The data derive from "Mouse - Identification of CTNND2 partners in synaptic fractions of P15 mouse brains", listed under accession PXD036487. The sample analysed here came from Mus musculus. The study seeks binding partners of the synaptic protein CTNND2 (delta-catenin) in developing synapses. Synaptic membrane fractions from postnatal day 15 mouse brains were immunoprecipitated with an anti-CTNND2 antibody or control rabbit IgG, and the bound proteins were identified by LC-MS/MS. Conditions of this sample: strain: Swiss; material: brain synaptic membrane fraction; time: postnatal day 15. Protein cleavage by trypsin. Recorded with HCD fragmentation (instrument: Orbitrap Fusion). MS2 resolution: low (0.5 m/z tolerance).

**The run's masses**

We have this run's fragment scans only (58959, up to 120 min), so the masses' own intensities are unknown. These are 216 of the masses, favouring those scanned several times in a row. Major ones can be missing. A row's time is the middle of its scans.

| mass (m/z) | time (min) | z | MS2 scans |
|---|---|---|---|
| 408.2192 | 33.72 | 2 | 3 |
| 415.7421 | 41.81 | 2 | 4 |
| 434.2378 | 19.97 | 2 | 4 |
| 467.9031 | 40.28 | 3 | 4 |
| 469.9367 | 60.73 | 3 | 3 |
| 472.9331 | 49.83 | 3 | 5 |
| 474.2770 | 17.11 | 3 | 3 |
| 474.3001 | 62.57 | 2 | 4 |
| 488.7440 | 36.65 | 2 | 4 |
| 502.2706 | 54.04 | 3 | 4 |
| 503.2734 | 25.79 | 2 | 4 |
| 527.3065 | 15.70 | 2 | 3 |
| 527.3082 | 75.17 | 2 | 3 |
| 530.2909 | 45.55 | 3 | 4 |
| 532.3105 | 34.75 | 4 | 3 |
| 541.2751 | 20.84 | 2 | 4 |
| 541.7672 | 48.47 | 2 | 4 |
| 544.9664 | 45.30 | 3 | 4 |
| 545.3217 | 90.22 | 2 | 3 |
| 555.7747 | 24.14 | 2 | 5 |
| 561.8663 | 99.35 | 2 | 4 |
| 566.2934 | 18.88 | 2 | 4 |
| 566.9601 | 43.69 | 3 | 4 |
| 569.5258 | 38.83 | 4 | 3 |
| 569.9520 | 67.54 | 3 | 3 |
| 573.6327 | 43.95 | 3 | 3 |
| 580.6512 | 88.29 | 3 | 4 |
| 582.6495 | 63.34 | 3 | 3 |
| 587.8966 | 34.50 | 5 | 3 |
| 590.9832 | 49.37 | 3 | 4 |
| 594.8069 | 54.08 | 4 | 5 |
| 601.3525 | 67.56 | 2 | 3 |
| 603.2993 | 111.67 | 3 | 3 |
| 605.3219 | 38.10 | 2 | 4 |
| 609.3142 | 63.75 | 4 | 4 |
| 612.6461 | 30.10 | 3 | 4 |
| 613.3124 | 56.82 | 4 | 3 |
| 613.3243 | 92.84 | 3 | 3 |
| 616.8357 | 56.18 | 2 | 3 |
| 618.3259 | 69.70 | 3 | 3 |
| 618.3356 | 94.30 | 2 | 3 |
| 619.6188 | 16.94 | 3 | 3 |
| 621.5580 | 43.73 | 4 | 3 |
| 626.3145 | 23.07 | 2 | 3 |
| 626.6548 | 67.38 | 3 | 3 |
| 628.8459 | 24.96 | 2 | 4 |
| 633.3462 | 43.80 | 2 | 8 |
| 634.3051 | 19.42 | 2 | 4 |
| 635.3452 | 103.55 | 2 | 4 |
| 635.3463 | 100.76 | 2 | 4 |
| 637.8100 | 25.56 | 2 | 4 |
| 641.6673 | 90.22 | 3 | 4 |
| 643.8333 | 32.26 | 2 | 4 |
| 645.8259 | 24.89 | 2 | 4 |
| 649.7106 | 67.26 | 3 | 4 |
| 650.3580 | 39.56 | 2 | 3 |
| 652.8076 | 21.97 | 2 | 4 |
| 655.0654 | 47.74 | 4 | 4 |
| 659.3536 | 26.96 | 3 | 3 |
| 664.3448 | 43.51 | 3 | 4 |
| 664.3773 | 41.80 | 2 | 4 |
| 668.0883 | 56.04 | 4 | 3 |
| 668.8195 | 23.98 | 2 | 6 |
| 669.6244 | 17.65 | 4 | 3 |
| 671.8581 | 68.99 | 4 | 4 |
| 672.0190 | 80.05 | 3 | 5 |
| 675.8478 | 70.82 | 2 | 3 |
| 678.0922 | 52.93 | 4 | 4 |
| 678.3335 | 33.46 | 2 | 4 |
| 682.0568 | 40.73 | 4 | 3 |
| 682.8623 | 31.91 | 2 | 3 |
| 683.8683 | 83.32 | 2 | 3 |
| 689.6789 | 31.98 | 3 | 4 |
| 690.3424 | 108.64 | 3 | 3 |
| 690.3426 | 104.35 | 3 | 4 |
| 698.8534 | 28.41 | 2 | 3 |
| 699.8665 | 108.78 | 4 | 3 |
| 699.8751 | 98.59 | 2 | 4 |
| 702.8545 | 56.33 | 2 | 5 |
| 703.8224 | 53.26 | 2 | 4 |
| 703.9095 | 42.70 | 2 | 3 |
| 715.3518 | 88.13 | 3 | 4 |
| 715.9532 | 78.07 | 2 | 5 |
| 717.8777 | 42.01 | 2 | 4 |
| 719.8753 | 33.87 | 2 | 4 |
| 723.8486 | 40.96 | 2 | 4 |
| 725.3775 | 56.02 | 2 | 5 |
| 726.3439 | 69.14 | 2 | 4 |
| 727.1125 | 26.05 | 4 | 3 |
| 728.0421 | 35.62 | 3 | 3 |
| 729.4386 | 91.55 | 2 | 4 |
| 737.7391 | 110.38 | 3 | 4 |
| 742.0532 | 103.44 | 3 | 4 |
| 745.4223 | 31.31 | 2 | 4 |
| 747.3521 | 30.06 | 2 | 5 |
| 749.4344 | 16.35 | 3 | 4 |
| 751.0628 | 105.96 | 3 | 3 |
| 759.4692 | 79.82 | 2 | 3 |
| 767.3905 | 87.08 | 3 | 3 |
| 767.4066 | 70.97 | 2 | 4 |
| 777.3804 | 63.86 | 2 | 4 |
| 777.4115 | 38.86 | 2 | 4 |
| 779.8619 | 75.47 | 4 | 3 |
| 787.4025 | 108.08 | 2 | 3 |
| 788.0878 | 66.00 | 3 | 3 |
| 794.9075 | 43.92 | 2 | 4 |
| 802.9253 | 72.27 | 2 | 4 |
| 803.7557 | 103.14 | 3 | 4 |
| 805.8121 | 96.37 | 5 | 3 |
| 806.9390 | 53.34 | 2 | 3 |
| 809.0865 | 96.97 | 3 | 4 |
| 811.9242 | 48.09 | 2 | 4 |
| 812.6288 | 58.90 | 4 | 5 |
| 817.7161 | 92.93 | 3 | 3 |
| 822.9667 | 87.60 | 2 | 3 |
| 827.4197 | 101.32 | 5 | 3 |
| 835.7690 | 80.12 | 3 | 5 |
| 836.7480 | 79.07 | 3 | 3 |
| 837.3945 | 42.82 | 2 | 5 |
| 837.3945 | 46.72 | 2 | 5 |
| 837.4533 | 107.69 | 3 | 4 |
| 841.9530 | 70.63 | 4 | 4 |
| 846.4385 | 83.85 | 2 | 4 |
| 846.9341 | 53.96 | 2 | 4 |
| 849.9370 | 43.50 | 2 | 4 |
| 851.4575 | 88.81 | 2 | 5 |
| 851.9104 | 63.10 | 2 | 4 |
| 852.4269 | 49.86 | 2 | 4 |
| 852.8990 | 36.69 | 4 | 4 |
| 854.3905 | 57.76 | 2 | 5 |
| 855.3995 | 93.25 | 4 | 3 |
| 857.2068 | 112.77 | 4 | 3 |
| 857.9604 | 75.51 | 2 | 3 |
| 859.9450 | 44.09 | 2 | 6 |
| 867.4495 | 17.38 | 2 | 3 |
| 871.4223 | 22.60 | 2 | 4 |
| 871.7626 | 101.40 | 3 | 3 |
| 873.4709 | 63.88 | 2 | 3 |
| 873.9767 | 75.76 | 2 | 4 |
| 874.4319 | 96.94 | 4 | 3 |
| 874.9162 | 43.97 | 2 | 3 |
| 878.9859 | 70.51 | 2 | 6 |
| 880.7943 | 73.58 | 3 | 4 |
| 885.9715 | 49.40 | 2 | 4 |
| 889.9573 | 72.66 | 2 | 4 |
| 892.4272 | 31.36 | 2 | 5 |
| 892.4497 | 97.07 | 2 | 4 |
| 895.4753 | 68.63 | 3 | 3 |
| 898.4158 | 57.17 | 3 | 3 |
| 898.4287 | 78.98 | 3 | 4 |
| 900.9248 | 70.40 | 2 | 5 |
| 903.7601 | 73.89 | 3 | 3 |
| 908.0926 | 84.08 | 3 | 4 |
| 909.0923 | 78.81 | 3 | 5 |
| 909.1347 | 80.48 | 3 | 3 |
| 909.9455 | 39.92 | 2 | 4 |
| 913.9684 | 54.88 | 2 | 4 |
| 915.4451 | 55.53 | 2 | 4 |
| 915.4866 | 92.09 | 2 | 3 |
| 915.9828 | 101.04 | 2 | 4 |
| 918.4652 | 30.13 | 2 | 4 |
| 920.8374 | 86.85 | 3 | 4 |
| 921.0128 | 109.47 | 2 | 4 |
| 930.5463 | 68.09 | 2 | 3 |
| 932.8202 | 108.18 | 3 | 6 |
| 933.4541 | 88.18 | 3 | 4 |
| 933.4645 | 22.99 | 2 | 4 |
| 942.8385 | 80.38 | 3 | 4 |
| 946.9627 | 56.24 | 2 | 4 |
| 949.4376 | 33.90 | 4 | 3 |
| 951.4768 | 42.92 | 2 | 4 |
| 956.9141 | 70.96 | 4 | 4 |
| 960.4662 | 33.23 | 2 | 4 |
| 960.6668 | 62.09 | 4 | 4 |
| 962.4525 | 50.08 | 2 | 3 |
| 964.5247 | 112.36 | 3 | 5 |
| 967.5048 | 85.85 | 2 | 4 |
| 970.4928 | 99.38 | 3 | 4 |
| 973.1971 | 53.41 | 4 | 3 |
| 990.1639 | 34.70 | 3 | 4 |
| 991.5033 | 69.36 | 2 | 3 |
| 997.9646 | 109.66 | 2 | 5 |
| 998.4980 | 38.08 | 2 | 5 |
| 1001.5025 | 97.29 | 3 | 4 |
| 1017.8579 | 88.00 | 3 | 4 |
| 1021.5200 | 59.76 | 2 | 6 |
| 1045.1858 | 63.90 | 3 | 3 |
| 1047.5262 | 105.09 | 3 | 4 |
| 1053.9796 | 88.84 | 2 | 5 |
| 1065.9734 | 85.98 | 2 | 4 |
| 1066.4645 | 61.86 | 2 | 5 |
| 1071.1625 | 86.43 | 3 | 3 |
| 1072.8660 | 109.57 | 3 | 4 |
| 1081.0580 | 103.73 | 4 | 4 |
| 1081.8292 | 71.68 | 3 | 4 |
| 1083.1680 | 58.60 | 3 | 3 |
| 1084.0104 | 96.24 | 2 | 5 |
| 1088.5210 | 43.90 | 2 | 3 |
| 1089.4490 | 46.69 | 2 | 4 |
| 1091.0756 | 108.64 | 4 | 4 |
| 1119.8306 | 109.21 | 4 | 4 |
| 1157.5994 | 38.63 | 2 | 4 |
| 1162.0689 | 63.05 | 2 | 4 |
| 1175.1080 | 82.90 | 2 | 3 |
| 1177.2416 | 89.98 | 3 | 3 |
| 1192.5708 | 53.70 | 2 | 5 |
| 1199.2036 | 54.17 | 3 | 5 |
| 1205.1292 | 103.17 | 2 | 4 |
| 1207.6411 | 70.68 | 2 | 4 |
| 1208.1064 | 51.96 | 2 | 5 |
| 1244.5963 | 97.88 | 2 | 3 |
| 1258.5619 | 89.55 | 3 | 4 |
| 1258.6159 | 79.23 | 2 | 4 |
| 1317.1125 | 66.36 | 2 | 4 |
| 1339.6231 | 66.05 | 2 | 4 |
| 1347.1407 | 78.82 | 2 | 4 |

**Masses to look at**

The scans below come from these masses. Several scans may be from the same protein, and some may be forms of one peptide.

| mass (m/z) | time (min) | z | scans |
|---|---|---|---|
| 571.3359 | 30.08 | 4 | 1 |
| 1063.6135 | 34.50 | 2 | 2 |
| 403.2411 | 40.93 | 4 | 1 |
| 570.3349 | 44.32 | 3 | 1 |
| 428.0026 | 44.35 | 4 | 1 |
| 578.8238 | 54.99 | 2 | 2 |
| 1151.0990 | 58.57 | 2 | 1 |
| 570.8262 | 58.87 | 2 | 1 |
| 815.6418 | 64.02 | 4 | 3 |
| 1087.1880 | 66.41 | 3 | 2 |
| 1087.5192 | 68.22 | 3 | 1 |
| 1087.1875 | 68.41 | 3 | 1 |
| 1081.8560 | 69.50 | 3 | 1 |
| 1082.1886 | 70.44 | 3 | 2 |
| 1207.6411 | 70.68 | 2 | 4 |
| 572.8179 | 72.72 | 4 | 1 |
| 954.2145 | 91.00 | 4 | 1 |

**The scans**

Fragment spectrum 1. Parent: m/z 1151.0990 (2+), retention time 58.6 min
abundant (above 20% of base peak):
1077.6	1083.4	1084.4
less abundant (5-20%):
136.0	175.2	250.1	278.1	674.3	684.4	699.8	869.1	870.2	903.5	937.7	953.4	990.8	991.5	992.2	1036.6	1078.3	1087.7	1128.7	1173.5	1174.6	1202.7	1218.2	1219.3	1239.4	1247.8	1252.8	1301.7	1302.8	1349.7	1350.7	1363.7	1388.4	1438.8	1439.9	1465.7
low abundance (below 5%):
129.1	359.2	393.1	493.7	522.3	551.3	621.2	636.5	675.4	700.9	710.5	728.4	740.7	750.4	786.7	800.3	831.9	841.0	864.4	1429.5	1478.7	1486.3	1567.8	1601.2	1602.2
Suggested sequence: TEQYVELHKGEVVDVMVIGR
Confidence: 0.90
Peak identities:
y1	175.2
y6	674.3
y11	1173.5
y12	1301.7
y13	1438.8
y15++	841.0
b3	359.2
b4	522.3
b5	621.2
b6	750.4
b9	1128.7
imm(Y)	136.0
y11 iso1	1174.6
y13 iso1	1439.9

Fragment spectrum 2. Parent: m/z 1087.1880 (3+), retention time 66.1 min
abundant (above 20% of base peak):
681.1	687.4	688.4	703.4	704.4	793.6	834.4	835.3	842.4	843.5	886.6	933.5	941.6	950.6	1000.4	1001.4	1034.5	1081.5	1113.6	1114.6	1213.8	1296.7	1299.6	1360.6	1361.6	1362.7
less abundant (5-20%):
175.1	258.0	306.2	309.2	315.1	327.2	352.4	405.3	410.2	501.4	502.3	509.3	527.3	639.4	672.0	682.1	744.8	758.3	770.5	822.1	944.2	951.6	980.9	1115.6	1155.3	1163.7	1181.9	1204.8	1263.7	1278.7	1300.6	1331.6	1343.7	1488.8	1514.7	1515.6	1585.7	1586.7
Suggested sequence: AADGPGDRFIIGESQAGEQPTQTVM(ox)PGQVMR
Confidence: 0.90
Close rivals: AADGPGDRFIIGESQAGEQPTQTVMPGQVM(ox)R 0.05
The fragments leave the site open.
Peak identities under the best match:
y1	175.1
y2	306.2
y3	405.3
y6	687.4
y7	834.4
y8	933.5
y9	1034.5
y11	1263.7
y12	1360.6
y12++	681.1
y13	1488.8
y13++	744.8
y18++	980.9
b3	258.0
b4	315.1
b10	1000.4
b13	1299.6
b15	1514.7
b15++	758.3
b16	1585.7
b16++	793.6
b17++	822.1
b18++	886.6
b19++	950.6
b24++	1213.8
y12-NH3	1343.7
b19-H2O++	941.6
b24-H2O++	1204.8
b11 or b22++	1113.6
prec-H2O+++	1081.5
y6 iso1	688.4
y7 iso1	835.3
b10 iso1	1001.4
b13 iso1	1300.6
y12 iso1	1361.6
b15 iso1	1515.6
b16 iso1	1586.7

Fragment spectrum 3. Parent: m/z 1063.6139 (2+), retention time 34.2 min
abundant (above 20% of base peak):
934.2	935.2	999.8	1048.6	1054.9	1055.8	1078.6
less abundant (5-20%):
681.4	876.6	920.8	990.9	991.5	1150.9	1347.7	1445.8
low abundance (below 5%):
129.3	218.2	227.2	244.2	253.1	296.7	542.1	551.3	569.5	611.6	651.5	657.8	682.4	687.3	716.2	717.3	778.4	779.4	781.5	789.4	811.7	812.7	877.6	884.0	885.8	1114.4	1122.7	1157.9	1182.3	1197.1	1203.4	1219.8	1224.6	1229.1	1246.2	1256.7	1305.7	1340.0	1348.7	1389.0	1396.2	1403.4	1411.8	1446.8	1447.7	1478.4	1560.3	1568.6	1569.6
Suggested sequence: ILVQARPGQDIRPIGHDIK
Confidence: 0.99
Peak identities:
y5	569.5
y7	779.4
y9	1048.6
y13	1445.8
b2	227.2
b6	681.4
b10	1078.6
b12	1347.7
b16++	876.6
b17++	934.2
b18++	990.9
y5-H2O	551.3
prec-H2O++	1054.9
y13 iso1	1446.8

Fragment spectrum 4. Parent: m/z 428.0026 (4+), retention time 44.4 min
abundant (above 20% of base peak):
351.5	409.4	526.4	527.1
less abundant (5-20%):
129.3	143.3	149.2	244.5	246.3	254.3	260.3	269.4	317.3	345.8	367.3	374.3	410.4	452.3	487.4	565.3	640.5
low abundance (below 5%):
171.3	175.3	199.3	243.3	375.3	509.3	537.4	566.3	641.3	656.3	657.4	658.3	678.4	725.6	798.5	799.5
Suggested sequence: MQGILDPRPTIIKAR
Confidence: 0.99
Peak identities:
y1	175.3
y2	246.3
y3	374.3
y4	487.4
y4++	244.5
b2	260.3
b3	317.3
b2-NH3	243.3
y9+++ or y6++	351.5
y9++ or b5-NH3	526.4
y3 iso1	375.3

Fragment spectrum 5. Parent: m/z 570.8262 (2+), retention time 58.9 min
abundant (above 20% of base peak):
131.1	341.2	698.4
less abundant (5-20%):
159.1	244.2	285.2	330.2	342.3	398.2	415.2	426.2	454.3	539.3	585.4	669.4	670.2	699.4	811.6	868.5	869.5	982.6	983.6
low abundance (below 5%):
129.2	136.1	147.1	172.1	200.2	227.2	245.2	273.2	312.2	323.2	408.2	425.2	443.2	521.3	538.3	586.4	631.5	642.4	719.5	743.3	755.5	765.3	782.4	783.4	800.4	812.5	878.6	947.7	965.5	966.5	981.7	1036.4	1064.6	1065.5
Suggested sequence: SANGLLMLPPK
Confidence: 0.99
Peak identities:
y1	147.1
y2	244.2
y3	341.2
y4	454.3
y5	585.4
y6	698.4
y7	811.6
y8	868.5
y9	982.6
b2	159.1
b3	273.2
b4	330.2
b5	443.2
b8	800.4
y2-NH3	227.2
y3-H2O	323.2
y9-NH3	965.5
b4-H2O	312.2
b5-H2O	425.2
b5-NH3	426.2
b6-H2O	538.3
b6-NH3	539.3
b7-H2O	669.4
b8-H2O	782.4
b8-NH3	783.4
a2	131.1
a5	415.2
y5 iso1	586.4
y6 iso1	699.4
y7 iso1	812.5
y9 iso1	983.6

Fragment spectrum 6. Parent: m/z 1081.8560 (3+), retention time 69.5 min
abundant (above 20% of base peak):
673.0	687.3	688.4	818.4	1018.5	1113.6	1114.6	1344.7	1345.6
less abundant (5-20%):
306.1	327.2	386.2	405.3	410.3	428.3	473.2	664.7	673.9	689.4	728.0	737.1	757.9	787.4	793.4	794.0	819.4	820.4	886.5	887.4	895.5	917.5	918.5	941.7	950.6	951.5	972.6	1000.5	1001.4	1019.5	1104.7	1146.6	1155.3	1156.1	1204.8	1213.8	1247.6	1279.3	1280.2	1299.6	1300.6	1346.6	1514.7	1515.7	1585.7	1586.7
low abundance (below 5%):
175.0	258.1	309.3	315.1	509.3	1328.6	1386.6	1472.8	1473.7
Compared with scan 2, this peptide measures about 16.00 Da lighter. Shared peaks include that scan's b16++, b18++, b19++, b24++, y1, y2, y3 and y6. Shifted by that mass: scan 2's y7 to 818.4, y8 to 917.5, y9 to 1018.5, y11 to 1247.6, y12 to 1344.7.
Suggested sequence: AADGPGDRFIIGESQAGEQPTQTVMPGQVMR
Confidence: 0.99
Peak identities:
y1	175.0
y2	306.1
y3	405.3
y6	687.3
y7	818.4
y8	917.5
y9	1018.5
y10	1146.6
y11	1247.6
y12	1344.7
y12++	673.0
y13	1472.8
y13++	737.1
b3	258.1
b4	315.1
b10	1000.5
b13	1299.6
b14	1386.6
b15	1514.7
b15++	757.9
b16	1585.7
b16++	793.4
b18++	886.5
b19++	950.6
b24++	1213.8
b25++	1279.3
b22-H2O++	1104.7
b23-H2O++	1155.3
b24-H2O++	1204.8
b11 or b22++	1113.6
y6 iso1	688.4
y7 iso1	819.4
y8 iso1	918.5
b10 iso1	1001.4
y9 iso1	1019.5
b13 iso1	1300.6
y12 iso1	1345.6
y13 iso1	1473.7
b15 iso1	1515.7

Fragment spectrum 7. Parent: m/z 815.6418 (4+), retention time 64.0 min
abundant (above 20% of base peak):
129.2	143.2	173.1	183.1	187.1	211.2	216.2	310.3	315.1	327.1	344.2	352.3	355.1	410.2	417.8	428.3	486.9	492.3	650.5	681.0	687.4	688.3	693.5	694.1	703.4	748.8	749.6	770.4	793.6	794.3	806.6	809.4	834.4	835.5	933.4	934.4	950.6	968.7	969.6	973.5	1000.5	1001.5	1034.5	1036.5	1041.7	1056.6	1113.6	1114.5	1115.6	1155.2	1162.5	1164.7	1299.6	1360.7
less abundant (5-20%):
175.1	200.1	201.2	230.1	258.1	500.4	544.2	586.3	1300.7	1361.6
The same neutral mass as scan 2, in a different charge state, but 2 min earlier. A modification may sit on another residue here, which would move the fragments between the two sites. Shared peaks include scan 2's b16++, b19++, y1, y7, y8, y9, y12 and y12++.
Suggested sequence: AADGPGDRFIIGESQAGEQPTQTVMPGQVM(ox)R
Confidence: 0.75
Close rivals: AADGPGDRFIIGESQAGEQPTQTVM(ox)PGQVMR 0.25
The fragments leave the site open.
Peak identities under the best match:
y1	175.1
y3++	211.2
y6	703.4
y6++	352.3
y7	834.4
y7++	417.8
y8	933.4
y9	1034.5
y10	1162.5
y12	1360.7
y12++	681.0
y14++	809.4
b2	143.2
b3	258.1
b4	315.1
b10	1000.5
b12++	586.3
b13	1299.6
b13++	650.5
b14++	694.1
b16++	793.6
b19++	950.6
y19-H2O++	1036.5
b23-H2O++	1155.2
a3	230.1
b11 or b22++	1113.6
y7 iso1	835.5
b10 iso1	1001.5
b13 iso1	1300.7
y12 iso1	1361.6

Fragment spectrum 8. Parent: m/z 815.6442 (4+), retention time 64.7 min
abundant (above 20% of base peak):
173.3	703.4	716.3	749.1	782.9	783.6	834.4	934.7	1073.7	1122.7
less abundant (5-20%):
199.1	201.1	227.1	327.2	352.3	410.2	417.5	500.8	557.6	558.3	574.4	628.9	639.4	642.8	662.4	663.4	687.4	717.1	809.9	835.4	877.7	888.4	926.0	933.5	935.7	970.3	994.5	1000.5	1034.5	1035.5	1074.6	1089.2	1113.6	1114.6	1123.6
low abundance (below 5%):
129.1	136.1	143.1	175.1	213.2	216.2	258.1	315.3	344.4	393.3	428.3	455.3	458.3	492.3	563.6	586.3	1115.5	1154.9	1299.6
Same neutral mass as scan 2, at another charge. A modification may sit on another residue here, which would move the fragments between the two sites. Shared peaks include that scan's b3, b4, b10, b13, y1, y7, y8 and y9.
Suggested sequence: AADGPGDRFIIGESQAGEQPTQTVMPGQVM(ox)R
Confidence: 0.55
Close rivals: AADGPGDRFIIGESQAGEQPTQTVM(ox)PGQVMR 0.35
The fragments leave the site open.
Peak identities under the best match:
y1	175.1
y6	703.4
y6++	352.3
y7	834.4
y8	933.5
y9	1034.5
y14++	809.9
b2	143.1
b3	258.1
b4	315.3
b10	1000.5
b10++	500.8
b13	1299.6
b15-H2O++	749.1
b18-H2O++	877.7
b11 or b22++	1113.6
y7 iso1	835.4

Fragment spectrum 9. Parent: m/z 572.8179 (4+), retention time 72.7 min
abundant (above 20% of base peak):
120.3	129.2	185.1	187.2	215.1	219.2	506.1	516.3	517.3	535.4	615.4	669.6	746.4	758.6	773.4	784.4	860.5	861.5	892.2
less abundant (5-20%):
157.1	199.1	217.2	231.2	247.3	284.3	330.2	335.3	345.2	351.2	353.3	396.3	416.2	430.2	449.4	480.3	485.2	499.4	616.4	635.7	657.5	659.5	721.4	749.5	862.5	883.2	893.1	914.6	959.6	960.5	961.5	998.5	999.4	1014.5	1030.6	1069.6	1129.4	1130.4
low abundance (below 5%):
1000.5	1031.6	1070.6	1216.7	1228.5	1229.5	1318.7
Suggested sequence: VFMKPGLPTTFATLDID(-h2o)GVRK
Confidence: 0.80
Close rivals: another sequence or form 0.20
Peak identities:
y6	669.6
y6++	335.3
y7	784.4
y8++	449.4
y9	998.5
y10	1069.6
y10++	535.4
y11	1216.7
y12++	659.5
y14++	758.6
y17++	892.2
b2	247.3
b7	773.4
y1-H2O	129.2
y14-H2O++	749.5
y17-H2O++	883.2
a2	219.2
y14+++ or b4	506.1
imm(F)	120.3
y9 iso1	999.4
y10 iso1	1070.6

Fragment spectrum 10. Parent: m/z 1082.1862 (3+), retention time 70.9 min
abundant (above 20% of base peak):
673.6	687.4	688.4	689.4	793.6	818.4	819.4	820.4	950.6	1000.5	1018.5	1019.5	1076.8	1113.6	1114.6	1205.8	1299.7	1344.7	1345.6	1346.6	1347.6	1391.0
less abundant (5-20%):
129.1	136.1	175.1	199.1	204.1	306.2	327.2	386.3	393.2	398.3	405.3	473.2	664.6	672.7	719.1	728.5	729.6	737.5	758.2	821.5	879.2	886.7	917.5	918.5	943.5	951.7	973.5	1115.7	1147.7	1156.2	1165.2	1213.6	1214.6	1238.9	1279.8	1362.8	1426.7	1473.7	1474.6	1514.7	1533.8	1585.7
Compared with scan 6, the neutral mass is about 0.99 Da heavier. Shared peaks include scan 6's b16++, b18++, b19++, b24++, y1, y2, y3 and y13++.
Suggested sequence: AADGPGDRFIIGESQAGEQPTQTVMPGQ(deam)VMR
Confidence: 0.60
Close rivals: AADGPGDRFIIGESQAGEQPTQ(deam)TVMPGQVMR 0.35
The fragments leave the site open.
Peak identities under the best match:
y1	175.1
y2	306.2
y3	405.3
y6	688.4
y7	819.4
y8	918.5
y9	1019.5
y10	1147.7
y12	1345.6
y12++	673.6
y13	1473.7
y13++	737.5
y18++	973.5
b10	1000.5
b13	1299.7
b15	1514.7
b15++	758.2
b16++	793.6
b18++	886.7
b19++	950.6
b24++	1213.6
b11 or b22++	1113.6
b16 or y14-NH3	1585.7
y6 iso1	689.4
y7 iso1	820.4
y12 iso1	1346.6
y13 iso1	1474.6

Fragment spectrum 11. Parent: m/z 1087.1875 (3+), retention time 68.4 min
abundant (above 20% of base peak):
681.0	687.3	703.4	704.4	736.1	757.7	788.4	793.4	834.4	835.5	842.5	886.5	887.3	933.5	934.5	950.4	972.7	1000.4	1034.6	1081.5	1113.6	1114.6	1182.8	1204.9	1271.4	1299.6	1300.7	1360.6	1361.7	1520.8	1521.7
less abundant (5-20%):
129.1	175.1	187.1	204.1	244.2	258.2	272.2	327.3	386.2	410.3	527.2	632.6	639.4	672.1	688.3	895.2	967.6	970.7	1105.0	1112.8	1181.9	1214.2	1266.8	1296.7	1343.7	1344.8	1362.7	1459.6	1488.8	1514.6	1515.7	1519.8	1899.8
The same precursor as scan 2, but 2 min later. A modification may sit on another residue here, which would move the fragments between the two sites. Recurring here: that scan's b18++, y1, y7, y8, y9, y12, y12++ and y13.
Suggested sequence: AADGPGDRFIIGESQAGEQPTQTVMPGQVM(ox)R
Confidence: 0.60
Close rivals: AADGPGDRFIIGESQAGEQPTQTVM(ox)PGQVMR 0.35
The fragments leave the site open.
Peak identities under the best match:
y1	175.1
y6	703.4
y7	834.4
y8	933.5
y9	1034.6
y11++	632.6
y12	1360.6
y12++	681.0
y13	1488.8
b3	258.2
b10	1000.4
b13	1299.6
b15	1514.6
b16++	793.4
b18++	886.5
b19	1899.8
b24-H2O++	1204.9
b19++ or y26+++	950.4
b22-NH3++ or b22-H2O++	1105.0
b11 or b22++	1113.6
prec-H2O+++	1081.5
y6 iso1	704.4
y7 iso1	835.5
y8 iso1	934.5
b13 iso1	1300.7
y12 iso1	1361.7
b15 iso1	1515.7

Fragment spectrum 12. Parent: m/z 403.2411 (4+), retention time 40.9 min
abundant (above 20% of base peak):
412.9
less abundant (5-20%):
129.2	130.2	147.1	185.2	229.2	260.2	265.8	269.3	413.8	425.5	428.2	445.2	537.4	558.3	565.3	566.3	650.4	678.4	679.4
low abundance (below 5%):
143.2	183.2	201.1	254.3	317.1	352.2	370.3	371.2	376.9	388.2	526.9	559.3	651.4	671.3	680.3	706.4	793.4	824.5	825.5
Suggested sequence: KMQGILDPRPTIIK
Confidence: 0.99
Peak identities:
y1	147.1
y7	824.5
y7++	412.9
y9++	526.9
b3	388.2
b4	445.2
b5	558.3
b6	671.3
y1-H2O	129.2
b3-H2O	370.3
b4-NH3	428.2
y2 or b2	260.2
b5 iso1	559.3
y7 iso1	825.5

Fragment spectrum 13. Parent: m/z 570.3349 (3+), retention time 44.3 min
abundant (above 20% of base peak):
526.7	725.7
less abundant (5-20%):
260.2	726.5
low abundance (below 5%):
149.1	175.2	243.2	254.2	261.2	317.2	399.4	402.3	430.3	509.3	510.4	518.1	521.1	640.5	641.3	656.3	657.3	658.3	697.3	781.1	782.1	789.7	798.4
Same neutral mass as scan 4, in a different charge state and at about the same time. Shared peaks include that scan's b2, b3 and y1.
Suggested sequence: MQGILDPRPTIIKAR
Confidence: 0.99
Peak identities:
y1	175.2
y9++	526.7
y13++	725.7
y14++	789.7
b2	260.2
b3	317.2
b4	430.3
b6	658.3
b2-NH3	243.2
a4	402.3

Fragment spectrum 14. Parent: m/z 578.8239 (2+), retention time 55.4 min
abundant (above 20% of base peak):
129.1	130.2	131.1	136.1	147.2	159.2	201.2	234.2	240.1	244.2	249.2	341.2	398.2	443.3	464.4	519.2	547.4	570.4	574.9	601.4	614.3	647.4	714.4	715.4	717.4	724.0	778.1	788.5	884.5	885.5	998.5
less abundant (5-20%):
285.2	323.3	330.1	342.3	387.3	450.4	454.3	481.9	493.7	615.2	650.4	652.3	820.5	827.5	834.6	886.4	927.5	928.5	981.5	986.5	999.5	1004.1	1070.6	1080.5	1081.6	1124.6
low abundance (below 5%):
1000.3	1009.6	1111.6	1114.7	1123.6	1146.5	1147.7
Against scan 5, the neutral mass is about 16.00 Da heavier. The peaks in common include scan 5's b2, b4, b5, y1, y2, y3 and y4. Shifted by that mass: scan 5's y5 to 601.4, y6 to 714.4, y7 to 827.5, y8 to 884.5, y9 to 998.5.
Suggested sequence: SANGLLM(ox)LPPK
Confidence: 0.99
Peak identities:
y1	147.2
y2	244.2
y3	341.2
y4	454.3
y5	601.4
y6	714.4
y7	827.5
y8	884.5
y9	998.5
b2	159.2
b4	330.1
b5	443.3
y1-H2O	129.1
y3-H2O	323.3
a2	131.1
a8	788.5
y6 iso1	715.4
y9 iso1	999.5

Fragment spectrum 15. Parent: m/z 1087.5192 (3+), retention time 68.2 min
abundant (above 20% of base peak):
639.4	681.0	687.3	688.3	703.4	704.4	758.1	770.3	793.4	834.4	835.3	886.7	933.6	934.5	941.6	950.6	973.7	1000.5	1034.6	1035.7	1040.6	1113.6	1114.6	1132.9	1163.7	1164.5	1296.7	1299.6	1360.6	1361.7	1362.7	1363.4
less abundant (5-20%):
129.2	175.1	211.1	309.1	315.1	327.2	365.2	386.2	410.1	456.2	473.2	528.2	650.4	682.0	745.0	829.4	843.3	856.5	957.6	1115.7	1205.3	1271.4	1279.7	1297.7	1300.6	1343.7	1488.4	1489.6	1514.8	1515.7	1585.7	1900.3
Suggested sequence: AADGPGDRFIIGESQAGEQPTQTVMPGQVM(ox)R selected as M+1
Confidence: 0.40
Close rivals: AADGPGDRFIIGESQAGEQPTQ(deam)TVMPGQVM(ox)R 0.20; AADGPGDRFIIGESQAGEQPTQ(deam)TVM(ox)PGQVMR 0.15; AADGPGDRFIIGESQAGEQ(deam)PTQTVMPGQVM(ox)R 0.05; another sequence or form 0.20
Peak identities under the best match:
y1	175.1
y3++	211.1
y6	703.4
y7	834.4
y8	933.6
y9	1034.6
y12	1360.6
y12++	681.0
y13++	745.0
b4	315.1
b10	1000.5
b13	1299.6
b13++	650.4
b15	1514.8
b15++	758.1
b16	1585.7
b16++	793.4
b18++	886.7
b19++	950.6
y12-NH3	1343.7
b19-H2O++	941.6
b21-H2O++	1040.6
y15-NH3++ or y15-H2O++	829.4
b11 or b22++	1113.6
y6 iso1	704.4
y7 iso1	835.3
y8 iso1	934.5
b13 iso1	1300.6
y12 iso1	1361.7
b15 iso1	1515.7

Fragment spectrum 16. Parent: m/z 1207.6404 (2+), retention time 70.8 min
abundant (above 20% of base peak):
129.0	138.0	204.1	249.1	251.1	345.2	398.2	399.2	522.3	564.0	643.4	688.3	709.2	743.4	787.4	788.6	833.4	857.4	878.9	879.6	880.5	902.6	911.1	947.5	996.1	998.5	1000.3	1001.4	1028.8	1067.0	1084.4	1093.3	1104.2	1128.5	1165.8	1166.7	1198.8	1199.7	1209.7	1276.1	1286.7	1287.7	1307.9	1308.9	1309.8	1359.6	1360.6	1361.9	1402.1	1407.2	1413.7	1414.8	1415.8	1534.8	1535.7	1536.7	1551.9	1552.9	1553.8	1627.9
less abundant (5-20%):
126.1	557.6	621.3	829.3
Against scan 1, this peptide measures about 113.08 Da heavier. Shared peaks include that scan's b4, b5 and b9. Shifted by that mass: scan 1's y6 to 787.4 (y7 here), y11 to 1286.7 (y12 here), y12 to 1414.8 (y13 here), y13 to 1551.9 (y14 here).
Suggested sequence: TEQYVELHKGEVVDVMVIGRL
Confidence: 0.99
Peak identities:
y3	345.2
y6	688.3
y7	787.4
y8	902.6
y12	1286.7
y13	1414.8
y14	1551.9
y15++	833.4
y17++	947.5
y18++	1028.8
b4	522.3
b5	621.3
b8	1000.3
b9	1128.5
b12	1413.7
b14	1627.9
prec-H2O++	1198.8
y12 iso1	1287.7
y13 iso1	1415.8
y14 iso1	1552.9

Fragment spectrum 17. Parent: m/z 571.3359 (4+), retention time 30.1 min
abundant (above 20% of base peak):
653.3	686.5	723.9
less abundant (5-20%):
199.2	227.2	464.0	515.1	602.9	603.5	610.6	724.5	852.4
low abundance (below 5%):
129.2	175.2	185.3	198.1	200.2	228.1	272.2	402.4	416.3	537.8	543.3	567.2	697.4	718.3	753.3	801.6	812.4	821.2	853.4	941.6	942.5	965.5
Suggested sequence: ILVQARPGQDIRPIGHDIKR
Confidence: 0.99
Peak identities:
y1	175.2
y3	416.3
y10++	602.9
y10+++	402.4
y12++	724.5
y16+++	610.6
y17+++	653.3
y18+++	686.5
y19+++	723.9
b2	227.2
a2	199.2

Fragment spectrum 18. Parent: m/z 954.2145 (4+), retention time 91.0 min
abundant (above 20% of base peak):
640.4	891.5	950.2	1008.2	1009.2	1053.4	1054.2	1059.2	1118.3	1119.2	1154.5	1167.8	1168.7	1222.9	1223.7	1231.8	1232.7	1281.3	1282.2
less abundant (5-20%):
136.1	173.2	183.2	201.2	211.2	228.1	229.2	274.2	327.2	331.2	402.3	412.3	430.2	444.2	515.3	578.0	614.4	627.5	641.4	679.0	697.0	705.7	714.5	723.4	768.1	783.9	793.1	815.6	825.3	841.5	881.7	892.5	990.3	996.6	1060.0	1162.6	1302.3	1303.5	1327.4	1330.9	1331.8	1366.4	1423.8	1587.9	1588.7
Suggested sequence: VTTGAPIPCGADAVVQVEDTELIRESDDGTEELEVR
Confidence: 0.90
Peak identities:
y10	1162.6
y13++	768.1
y19++	1118.3
y20++	1167.8
y21++	1231.8
y22++	1281.3
y23++	1330.9
y24++	1366.4
y25++	1423.8
y29++	1587.9
y29+++	1059.2
b2	201.2
b5	430.2
b7	640.4
b13	1154.5
b13++	578.0
b2-H2O	183.2
b5-H2O	412.3
a2	173.2
a4	331.2
a5	402.3
b14++ or y5-H2O	627.5
b7 iso1	641.4

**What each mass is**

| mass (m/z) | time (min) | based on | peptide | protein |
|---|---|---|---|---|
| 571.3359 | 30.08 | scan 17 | ILVQARPGQDIRPIGHDIKR | Gphn |
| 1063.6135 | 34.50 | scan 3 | ILVQARPGQDIRPIGHDIK | Gphn |
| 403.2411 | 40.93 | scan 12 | KMQGILDPRPTIIK | Gphn |
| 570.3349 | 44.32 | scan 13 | MQGILDPRPTIIKAR | Gphn |
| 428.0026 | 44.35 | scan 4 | MQGILDPRPTIIKAR | Gphn |
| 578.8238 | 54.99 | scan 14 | SANGLLM(ox)LPPK | Gphn |
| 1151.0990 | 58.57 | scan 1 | TEQYVELHKGEVVDVMVIGR | Gphn |
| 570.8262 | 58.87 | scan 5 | SANGLLMLPPK | Gphn |
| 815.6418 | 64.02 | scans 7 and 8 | AADGPGDRFIIGESQAGEQPTQTVMPGQVM(ox)R (site uncertain) | Gphn |
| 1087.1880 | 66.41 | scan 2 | AADGPGDRFIIGESQAGEQPTQTVM(ox)PGQVMR (site uncertain) | Gphn |
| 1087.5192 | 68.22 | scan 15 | AADGPGDRFIIGESQAGEQPTQTVMPGQVM(ox)R selected as M+1 (modification uncertain) | Gphn |
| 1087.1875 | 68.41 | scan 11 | AADGPGDRFIIGESQAGEQPTQTVMPGQVM(ox)R (site uncertain) | Gphn |
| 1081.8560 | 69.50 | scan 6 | AADGPGDRFIIGESQAGEQPTQTVMPGQVMR | Gphn |
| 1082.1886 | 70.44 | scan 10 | AADGPGDRFIIGESQAGEQPTQTVMPGQ(deam)VMR (site uncertain) | Gphn |
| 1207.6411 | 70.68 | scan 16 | TEQYVELHKGEVVDVMVIGRL | Gphn |
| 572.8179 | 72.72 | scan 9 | VFMKPGLPTTFATLDID(-h2o)GVRK (uncertain) | Gphn, if the peptide is right |
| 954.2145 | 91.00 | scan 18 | VTTGAPIPCGADAVVQVEDTELIRESDDGTEELEVR | Gphn |

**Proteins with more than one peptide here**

- Scans 1, 2, 3, 4, 5, 6, 7, 8, 10, 11, 12, 13, 14, 15, 16, 17 and 18: 9 peptides of Gephyrin (Gphn, Q8BUV3). These scans cover residues 413-499, 678-693 and 738-769 of its 769 residues. Scan 9 may belong here too.